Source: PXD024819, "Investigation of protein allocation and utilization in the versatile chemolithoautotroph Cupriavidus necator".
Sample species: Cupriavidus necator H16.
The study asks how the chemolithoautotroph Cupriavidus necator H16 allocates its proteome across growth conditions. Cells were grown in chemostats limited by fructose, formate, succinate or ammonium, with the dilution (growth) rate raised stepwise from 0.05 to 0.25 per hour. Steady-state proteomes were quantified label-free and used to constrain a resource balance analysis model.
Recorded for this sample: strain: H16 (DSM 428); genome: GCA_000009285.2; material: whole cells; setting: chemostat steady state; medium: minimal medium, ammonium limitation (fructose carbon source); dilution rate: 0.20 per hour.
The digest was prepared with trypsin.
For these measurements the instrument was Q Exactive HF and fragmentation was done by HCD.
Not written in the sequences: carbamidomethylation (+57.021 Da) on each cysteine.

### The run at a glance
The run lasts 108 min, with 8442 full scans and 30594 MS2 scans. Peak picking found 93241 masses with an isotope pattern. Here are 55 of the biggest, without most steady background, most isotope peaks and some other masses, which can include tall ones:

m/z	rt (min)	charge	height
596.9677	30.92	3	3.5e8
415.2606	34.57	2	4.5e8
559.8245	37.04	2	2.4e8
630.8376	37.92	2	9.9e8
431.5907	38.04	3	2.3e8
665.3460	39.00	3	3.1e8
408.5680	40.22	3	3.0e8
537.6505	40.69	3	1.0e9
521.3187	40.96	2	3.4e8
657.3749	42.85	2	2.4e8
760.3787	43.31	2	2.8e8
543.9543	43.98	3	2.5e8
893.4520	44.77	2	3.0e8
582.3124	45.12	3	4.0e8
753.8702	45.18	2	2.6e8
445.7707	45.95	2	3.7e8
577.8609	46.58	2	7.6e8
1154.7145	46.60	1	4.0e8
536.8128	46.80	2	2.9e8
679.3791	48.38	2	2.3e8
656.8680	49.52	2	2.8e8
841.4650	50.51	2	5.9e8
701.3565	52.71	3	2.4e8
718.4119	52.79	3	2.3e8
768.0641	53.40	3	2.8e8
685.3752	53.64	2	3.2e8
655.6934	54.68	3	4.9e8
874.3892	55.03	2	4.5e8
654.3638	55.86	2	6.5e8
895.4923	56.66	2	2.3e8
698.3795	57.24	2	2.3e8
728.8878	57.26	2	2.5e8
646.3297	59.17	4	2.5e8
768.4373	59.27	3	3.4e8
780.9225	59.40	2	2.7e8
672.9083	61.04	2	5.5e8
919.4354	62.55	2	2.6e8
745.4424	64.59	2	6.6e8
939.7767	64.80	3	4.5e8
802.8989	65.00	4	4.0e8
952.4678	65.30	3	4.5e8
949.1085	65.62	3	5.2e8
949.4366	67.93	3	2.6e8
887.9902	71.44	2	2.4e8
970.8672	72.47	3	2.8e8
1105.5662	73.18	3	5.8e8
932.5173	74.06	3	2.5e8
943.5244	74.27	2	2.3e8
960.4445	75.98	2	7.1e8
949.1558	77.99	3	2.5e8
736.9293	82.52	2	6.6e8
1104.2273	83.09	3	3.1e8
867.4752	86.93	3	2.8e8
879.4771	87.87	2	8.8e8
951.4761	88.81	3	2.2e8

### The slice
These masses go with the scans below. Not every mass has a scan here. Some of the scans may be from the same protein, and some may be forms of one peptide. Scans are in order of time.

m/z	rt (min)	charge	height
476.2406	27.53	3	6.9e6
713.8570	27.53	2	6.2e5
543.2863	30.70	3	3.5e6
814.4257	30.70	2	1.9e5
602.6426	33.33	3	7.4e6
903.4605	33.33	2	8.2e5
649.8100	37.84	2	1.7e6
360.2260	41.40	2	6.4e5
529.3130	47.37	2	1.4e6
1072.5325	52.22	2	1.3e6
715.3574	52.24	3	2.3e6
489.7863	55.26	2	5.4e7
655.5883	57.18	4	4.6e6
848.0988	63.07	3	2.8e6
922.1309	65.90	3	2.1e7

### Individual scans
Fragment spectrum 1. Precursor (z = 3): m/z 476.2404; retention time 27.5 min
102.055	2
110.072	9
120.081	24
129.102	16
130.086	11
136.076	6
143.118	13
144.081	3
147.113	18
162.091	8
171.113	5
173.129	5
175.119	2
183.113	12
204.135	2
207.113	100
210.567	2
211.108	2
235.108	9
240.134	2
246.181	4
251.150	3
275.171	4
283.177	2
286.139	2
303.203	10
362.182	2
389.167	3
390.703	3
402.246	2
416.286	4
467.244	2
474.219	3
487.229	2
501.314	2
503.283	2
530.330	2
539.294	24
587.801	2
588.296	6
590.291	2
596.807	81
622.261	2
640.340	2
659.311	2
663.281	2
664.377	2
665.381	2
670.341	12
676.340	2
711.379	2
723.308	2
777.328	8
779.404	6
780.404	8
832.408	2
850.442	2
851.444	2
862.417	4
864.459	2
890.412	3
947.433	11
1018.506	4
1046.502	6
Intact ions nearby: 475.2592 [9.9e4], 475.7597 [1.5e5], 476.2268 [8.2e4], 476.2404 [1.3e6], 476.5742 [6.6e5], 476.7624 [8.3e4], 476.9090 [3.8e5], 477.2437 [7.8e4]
Top candidate: SFDGRGNYNIGVK
Confidence in the match: near certain, 99%
Annotation: 120.081 is imm F, 129.102 is y1-H2O, 130.086 is y1-NH3, 136.076 is imm Y, 143.118 is int(IG-CO), 147.113 is y1, 171.113 is int(IG), 207.113 is a2, 235.108 is b2, 246.181 is y2, 303.203 is y3, 416.286 is y4, 530.330 is y5, 539.294 is y10++, 587.801 is y11-H2O++, 588.296 is y11-NH3++, 596.807 is y11++, 670.341 is y12++, 864.459 is y8

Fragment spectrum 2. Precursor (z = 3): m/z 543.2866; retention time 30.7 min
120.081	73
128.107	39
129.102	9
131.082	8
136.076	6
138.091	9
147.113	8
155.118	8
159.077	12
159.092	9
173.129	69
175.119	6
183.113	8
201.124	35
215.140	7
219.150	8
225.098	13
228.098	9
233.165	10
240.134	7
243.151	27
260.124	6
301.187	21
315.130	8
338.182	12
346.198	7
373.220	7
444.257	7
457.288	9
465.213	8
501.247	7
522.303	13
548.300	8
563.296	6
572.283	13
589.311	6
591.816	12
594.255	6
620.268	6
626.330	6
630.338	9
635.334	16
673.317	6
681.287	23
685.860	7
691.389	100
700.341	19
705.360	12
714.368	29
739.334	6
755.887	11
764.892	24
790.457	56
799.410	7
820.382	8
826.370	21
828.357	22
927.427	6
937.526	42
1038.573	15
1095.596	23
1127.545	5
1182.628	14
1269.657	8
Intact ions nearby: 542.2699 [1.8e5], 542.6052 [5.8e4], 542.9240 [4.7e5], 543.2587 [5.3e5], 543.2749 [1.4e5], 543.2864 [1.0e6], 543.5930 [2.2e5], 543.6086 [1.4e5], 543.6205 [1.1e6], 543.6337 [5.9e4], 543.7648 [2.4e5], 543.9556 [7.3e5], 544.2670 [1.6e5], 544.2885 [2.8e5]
Top candidate: VTGTSSGTFVFSRPGK
Confidence in the match: near certain, 99%
Annotation: 120.081 is imm F, 129.102 is y1-H2O, 131.082 is int(TG-CO), 147.113 is y1, 159.077 is int(TG), 173.129 is a2, 183.113 is b2-H2O, 201.124 is b2, 240.134 is b3-H2O, 260.124 is int(TGT), 301.187 is y3, 346.198 is y6++, 457.288 is y4, 548.300 is y10++, 591.816 is y11++, 626.330 is y12-H2O++, 635.334 is y12++, 673.317 is b8-H2O, 685.860 is y13++, 691.389 is y6, 705.360 is y14-H2O++, 714.368 is y14++, 755.887 is y15-H2O++, 764.892 is y15++, 790.457 is y7, 820.382 is b9-H2O, 937.526 is y8, 1038.573 is y9, 1095.596 is y10, 1182.628 is y11, 1269.657 is y12

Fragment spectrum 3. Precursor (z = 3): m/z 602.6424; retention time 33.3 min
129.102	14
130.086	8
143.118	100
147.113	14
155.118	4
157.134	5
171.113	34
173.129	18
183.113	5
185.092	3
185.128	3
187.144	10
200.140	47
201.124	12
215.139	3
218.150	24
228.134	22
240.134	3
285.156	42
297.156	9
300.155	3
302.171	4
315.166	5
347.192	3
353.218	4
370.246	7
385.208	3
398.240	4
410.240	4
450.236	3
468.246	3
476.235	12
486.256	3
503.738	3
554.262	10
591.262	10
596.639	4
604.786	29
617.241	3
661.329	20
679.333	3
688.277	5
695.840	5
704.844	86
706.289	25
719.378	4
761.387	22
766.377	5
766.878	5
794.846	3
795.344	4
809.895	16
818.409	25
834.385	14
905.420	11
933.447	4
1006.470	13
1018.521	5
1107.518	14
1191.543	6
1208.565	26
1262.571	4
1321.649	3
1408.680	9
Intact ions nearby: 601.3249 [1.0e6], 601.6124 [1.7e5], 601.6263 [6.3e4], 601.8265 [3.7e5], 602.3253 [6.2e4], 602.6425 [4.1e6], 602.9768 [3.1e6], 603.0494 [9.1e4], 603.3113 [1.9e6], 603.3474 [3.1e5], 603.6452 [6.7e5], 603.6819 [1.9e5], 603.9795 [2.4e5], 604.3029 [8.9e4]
Top candidate: GLNISITTTAKN[Deamidated]DEEAK
Confidence in the match: near certain, 99%
Annotation: 129.102 is y1-H2O, 130.086 is y1-NH3, 143.118 is a2, 147.113 is y1, 171.113 is b2, 187.144 is int(IT-CO), 200.140 is y2-H2O, 201.124 is y2-NH3, 215.139 is int(IT), 218.150 is y2, 228.134 is int(LN), 285.156 is b3, 297.156 is int(NIS-H2O), 302.171 is int(SIT), 315.166 is int(NIS), 347.192 is y3, 370.246 is a4, 398.240 is b4, 468.246 is b5-NH3, 476.235 is y4, 503.738 is y9++, 554.262 is y10++, 591.262 is y5, 596.639 is prec-H2O+++, 604.786 is y11++, 661.329 is y12++, 688.277 is y6-H2O, 695.840 is y13-H2O++, 704.844 is y13++, 706.289 is y6, 761.387 is y14++, 809.895 is y15-NH3++, 818.409 is y15++, 834.385 is y7, 905.420 is y8, 1006.470 is y9, 1107.518 is y10, 1191.543 is y11-NH3, 1208.565 is y11, 1321.649 is y12, 1408.680 is y13

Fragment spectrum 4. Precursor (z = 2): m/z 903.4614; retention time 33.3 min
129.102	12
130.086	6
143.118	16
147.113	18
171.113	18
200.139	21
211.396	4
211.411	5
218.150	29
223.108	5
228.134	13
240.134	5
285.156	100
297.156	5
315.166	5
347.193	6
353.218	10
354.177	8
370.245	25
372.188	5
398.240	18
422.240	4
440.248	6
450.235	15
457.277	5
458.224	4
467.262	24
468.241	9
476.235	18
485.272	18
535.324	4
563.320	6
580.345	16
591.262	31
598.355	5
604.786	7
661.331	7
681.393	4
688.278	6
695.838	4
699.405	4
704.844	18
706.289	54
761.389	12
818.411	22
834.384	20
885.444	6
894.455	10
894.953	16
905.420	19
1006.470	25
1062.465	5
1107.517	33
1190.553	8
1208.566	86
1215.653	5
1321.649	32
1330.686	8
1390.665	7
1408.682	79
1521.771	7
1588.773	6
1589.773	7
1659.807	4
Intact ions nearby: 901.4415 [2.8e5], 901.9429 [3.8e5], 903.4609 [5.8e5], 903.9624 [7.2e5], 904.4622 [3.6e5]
The same neutral mass as scan 3, at another charge and at about the same time. The peaks in common include that scan's y11, y11++, y12, y12++, y13, y13++, y14++ and y15++.
Top candidate: GLNISITTTAKN[Deamidated]DEEAK
Confidence in the match: near certain, 99%
Annotation: 129.102 is y1-H2O, 130.086 is y1-NH3, 143.118 is a2, 147.113 is y1, 171.113 is b2, 200.139 is y2-H2O, 218.150 is y2, 228.134 is int(LN), 285.156 is b3, 297.156 is int(NIS-H2O), 315.166 is int(NIS), 347.193 is y3, 370.245 is a4, 398.240 is b4, 457.277 is a5, 458.224 is y4-H2O, 467.262 is b5-H2O, 468.241 is b5-NH3, 476.235 is y4, 485.272 is b5, 580.345 is b6-H2O, 591.262 is y5, 598.355 is b6, 604.786 is y11++, 661.331 is y12++, 681.393 is b7-H2O, 688.278 is y6-H2O, 695.838 is y13-H2O++, 699.405 is b7, 704.844 is y13++, 706.289 is y6, 761.389 is y14++, 818.411 is y15++, 834.384 is y7, 894.455 is prec-H2O++, 894.953 is prec-NH3++, 905.420 is y8, 1006.470 is y9, 1107.517 is y10, 1190.553 is y11-H2O, 1208.566 is y11, 1215.653 is b12, 1321.649 is y12, 1330.686 is b13, 1390.665 is y13-H2O, 1408.682 is y13, 1521.771 is y14, 1588.773 is b15, 1589.773 is b15 isotope, 1659.807 is b16

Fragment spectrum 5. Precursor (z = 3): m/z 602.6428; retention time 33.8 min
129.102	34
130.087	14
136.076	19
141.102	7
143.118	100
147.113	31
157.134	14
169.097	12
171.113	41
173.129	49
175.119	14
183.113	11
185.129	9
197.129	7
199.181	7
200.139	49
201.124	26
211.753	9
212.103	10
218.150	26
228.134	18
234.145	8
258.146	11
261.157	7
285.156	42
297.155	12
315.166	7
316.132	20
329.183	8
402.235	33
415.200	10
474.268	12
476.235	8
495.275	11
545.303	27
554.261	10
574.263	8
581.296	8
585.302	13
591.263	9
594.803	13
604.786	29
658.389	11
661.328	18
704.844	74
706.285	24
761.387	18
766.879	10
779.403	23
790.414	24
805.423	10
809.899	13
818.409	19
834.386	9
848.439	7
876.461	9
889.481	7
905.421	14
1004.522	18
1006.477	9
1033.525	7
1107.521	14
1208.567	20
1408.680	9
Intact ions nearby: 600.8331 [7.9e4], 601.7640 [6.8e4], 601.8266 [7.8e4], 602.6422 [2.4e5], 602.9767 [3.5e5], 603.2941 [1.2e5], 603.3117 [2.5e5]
The same precursor as scan 3. Shared peaks include scan 3's y10++, y11, y11++, y12++, y13, y13++, y14++ and y15++.
Top candidate: GLNISITTTAKN[Deamidated]DEEAK
Confidence in the match: near certain, 99%
Annotation: 129.102 is y1-H2O, 130.087 is y1-NH3, 143.118 is a2, 147.113 is y1, 171.113 is b2, 200.139 is y2-H2O, 201.124 is y2-NH3, 218.150 is y2, 228.134 is int(LN), 285.156 is b3, 297.155 is int(NIS-H2O), 315.166 is int(NIS), 329.183 is y3-H2O, 402.235 is int(TTAK), 476.235 is y4, 554.261 is y10++, 591.263 is y5, 604.786 is y11++, 661.328 is y12++, 704.844 is y13++, 706.285 is y6, 761.387 is y14++, 809.899 is y15-NH3++, 818.409 is y15++, 834.386 is y7, 905.421 is y8, 1006.477 is y9, 1107.521 is y10, 1208.567 is y11, 1408.680 is y13

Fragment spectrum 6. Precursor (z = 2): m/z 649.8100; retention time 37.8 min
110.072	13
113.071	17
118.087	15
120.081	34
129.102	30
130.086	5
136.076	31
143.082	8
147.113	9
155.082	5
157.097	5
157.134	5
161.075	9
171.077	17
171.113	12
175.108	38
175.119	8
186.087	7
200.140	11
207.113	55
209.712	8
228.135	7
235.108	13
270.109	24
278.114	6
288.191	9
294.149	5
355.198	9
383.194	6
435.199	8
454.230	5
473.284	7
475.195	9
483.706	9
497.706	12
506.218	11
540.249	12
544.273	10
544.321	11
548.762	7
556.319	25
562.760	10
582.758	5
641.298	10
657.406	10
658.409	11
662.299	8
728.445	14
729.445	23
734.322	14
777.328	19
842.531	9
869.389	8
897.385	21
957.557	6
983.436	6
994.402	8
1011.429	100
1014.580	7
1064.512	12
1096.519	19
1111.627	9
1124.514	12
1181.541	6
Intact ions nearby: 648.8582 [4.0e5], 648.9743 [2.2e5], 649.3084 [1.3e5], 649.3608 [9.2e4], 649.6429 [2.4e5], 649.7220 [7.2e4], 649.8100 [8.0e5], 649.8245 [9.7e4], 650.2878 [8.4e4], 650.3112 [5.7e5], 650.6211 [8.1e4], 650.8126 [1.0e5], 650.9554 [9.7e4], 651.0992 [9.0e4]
Relative to scan 1, this peptide measures about 128.09 Da lighter. Shared peaks include that scan's b2. Shifted by that mass: that scan's y2 to 118.087 (y1 here), y3 to 175.108 (y2 here), y4 to 288.191 (y3 here).
Top candidate: SFDGRGNYNIGV
Confidence in the match: near certain, 99%
Annotation: 118.087 is y1, 120.081 is imm F, 136.076 is imm Y, 157.097 is y2-H2O, 171.113 is int(IG), 175.108 is y2, 200.140 is int(NI-CO), 207.113 is a2, 228.135 is int(NI), 235.108 is b2, 278.114 is int(NY), 288.191 is y3, 497.706 is b9-NH3++, 506.218 is b9++, 562.760 is b10++, 582.758 is b11-NH3++, 641.298 is prec-NH3++, 734.322 is b7, 869.389 is a8, 897.385 is b8, 983.436 is a9, 994.402 is b9-NH3, 1011.429 is b9, 1064.512 is y10, 1096.519 is a10, 1124.514 is b10, 1181.541 is b11

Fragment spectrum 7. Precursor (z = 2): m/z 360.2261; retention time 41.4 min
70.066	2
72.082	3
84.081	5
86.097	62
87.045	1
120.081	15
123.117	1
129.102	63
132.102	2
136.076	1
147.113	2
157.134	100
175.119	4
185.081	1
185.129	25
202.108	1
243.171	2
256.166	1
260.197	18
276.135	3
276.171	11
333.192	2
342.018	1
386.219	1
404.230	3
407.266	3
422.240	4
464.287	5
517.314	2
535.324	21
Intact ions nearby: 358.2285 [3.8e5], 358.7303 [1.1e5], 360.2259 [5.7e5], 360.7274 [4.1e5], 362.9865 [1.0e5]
Top candidate: ALLGAFK
Confidence in the match: very likely, 95%
Annotation: 84.081 is imm K-NH3, 86.097 is imm L/I, 120.081 is imm F, 129.102 is y1-H2O, 147.113 is y1, 157.134 is a2, 185.129 is b2, 276.135 is int(GAF), 276.171 is y2-H2O, 404.230 is y4-H2O, 422.240 is y4, 535.324 is y5

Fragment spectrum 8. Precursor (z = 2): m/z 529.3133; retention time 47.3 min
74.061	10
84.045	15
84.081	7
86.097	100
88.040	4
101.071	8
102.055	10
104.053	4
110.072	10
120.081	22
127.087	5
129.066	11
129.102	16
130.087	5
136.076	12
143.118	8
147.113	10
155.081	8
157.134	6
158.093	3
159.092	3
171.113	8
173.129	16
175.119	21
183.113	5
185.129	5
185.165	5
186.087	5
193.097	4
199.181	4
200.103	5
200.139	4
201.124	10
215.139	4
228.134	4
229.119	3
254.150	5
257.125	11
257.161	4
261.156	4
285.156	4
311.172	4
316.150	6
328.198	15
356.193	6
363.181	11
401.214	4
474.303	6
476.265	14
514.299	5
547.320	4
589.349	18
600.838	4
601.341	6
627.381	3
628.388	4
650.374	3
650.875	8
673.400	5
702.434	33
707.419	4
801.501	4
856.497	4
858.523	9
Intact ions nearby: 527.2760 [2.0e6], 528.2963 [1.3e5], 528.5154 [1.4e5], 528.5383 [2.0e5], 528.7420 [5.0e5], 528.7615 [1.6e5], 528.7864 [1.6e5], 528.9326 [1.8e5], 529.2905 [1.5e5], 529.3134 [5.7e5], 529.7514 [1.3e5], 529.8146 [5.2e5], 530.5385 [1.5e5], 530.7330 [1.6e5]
Top candidate: AGAGVLLIGMR
Confidence in the match: near certain, 99%
Annotation: 86.097 is imm L/I, 101.071 is a2, 104.053 is imm M, 129.066 is b2, 143.118 is int(IG-CO), 158.093 is y1-NH3, 171.113 is int(IG), 175.119 is y1, 186.087 is int(GAG), 200.103 is b3, 228.134 is int(AGV), 257.125 is b4, 285.156 is int(GAGV), 328.198 is a5, 356.193 is b5, 363.181 is y3, 476.265 is y4, 589.349 is y5, 702.434 is y6, 801.501 is y7, 858.523 is y8

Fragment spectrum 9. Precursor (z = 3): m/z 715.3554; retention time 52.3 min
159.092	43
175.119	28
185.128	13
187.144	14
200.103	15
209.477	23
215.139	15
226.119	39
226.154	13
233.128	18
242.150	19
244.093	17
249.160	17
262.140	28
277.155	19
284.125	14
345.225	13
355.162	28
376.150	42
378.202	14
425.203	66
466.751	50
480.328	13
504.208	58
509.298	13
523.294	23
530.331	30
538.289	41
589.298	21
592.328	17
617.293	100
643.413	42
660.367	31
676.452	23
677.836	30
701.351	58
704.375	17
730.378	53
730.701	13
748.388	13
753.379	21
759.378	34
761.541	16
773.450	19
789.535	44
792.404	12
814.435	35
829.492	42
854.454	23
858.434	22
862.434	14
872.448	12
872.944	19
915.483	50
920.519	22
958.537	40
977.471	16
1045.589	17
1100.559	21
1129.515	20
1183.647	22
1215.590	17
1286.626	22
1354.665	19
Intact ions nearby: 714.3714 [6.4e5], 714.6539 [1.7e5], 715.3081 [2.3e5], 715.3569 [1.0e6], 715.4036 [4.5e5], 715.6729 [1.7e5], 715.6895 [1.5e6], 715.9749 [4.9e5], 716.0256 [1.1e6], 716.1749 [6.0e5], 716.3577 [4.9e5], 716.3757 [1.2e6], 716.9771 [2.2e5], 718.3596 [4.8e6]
Top candidate: PYDQLLQADGQTLYIYDK
Confidence in the match: near certain, 99%
Annotation: 233.128 is a2, 244.093 is int(ADG), 262.140 is y2, 376.150 is b3, 378.202 is int(TLY), 425.203 is y3, 504.208 is b4, 538.289 is y4, 589.298 is a5, 617.293 is b5, 701.351 is y5, 730.378 is b6, 814.435 is y6, 858.434 is b7, 915.483 is y7, 1100.559 is y9, 1215.590 is y10, 1286.626 is y11

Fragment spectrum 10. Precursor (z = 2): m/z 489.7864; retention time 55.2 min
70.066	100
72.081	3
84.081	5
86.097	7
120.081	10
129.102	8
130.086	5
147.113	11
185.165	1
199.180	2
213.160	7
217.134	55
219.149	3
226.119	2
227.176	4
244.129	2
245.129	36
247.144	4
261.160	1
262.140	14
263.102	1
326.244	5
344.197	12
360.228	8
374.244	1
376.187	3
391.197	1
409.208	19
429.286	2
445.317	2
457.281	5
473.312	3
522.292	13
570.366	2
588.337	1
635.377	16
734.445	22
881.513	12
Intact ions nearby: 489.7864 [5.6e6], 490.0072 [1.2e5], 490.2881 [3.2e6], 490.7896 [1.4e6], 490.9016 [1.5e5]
Top candidate: LVPFFLDK
Confidence in the match: likely, 65%
Also possible: LVPFLFDK (long shot, 30%)
Annotation (first sequence): 70.066 is imm P, 72.081 is imm V, 84.081 is imm K-NH3, 86.097 is imm L/I, 120.081 is imm F, 129.102 is y1-H2O, 130.086 is y1-NH3, 147.113 is y1, 185.165 is a2, 213.160 is b2, 217.134 is int(PF-CO), 244.129 is y2-H2O, 245.129 is int(PF), 261.160 is int(FL), 262.140 is y2, 344.197 is int(VPF), 376.187 is int(FLD), 429.286 is a4, 457.281 is b4, 522.292 is y4

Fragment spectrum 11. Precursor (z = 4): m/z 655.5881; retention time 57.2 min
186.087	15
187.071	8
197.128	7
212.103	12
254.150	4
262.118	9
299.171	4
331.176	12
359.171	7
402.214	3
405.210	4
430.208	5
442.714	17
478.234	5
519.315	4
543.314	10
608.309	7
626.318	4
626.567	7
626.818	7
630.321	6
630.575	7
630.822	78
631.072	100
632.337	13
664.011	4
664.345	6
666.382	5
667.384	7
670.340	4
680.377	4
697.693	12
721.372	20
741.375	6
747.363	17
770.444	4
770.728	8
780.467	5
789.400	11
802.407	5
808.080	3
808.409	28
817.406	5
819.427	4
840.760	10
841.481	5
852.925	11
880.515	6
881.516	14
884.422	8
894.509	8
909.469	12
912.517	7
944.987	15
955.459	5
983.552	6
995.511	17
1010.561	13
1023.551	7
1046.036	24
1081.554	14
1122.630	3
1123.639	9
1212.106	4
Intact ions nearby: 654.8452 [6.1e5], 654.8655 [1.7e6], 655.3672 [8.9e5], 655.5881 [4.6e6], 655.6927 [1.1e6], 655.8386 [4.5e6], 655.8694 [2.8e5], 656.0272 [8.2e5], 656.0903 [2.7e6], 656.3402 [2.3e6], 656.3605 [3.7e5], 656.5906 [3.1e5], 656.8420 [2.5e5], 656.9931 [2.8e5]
Top candidate: not identified

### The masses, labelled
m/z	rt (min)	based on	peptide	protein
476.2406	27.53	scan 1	SFDGRGNYNIGVK	rplE
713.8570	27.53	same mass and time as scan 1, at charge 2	SFDGRGNYNIGVK	rplE
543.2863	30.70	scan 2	VTGTSSGTFVFSRPGK	lolA
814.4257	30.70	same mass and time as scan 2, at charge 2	VTGTSSGTFVFSRPGK	lolA
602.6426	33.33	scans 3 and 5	GLNISITTTAKN[Deamidated]DEEAK	rplE
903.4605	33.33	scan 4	GLNISITTTAKN[Deamidated]DEEAK	rplE
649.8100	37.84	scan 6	SFDGRGNYNIGV	rplE
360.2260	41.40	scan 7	ALLGAFK	rplE
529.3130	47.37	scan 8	AGAGVLLIGMR	Arylesterase (A0A367PCG2)
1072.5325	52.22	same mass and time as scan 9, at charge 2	PYDQLLQADGQTLYIYDK	lolA
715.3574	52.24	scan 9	PYDQLLQADGQTLYIYDK	lolA
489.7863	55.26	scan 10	LVPFFLDK (uncertain)	Arylesterase (A0A367PCG2), if the peptide is right
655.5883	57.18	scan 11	unknown	-
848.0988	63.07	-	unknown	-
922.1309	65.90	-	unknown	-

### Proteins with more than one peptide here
- Scans 1, 3, 4, 5, 6 and 7: 4 peptides of Large ribosomal subunit protein uL5 (rplE, Q0K631). These scans cover residues 122-134 and 152-175 of its 180 residues.
- Scans 2 and 9: 2 peptides of Outer-membrane lipoprotein carrier protein (lolA, Q0KDL8). These scans cover residues 58-73 and 81-98 of its 211 residues.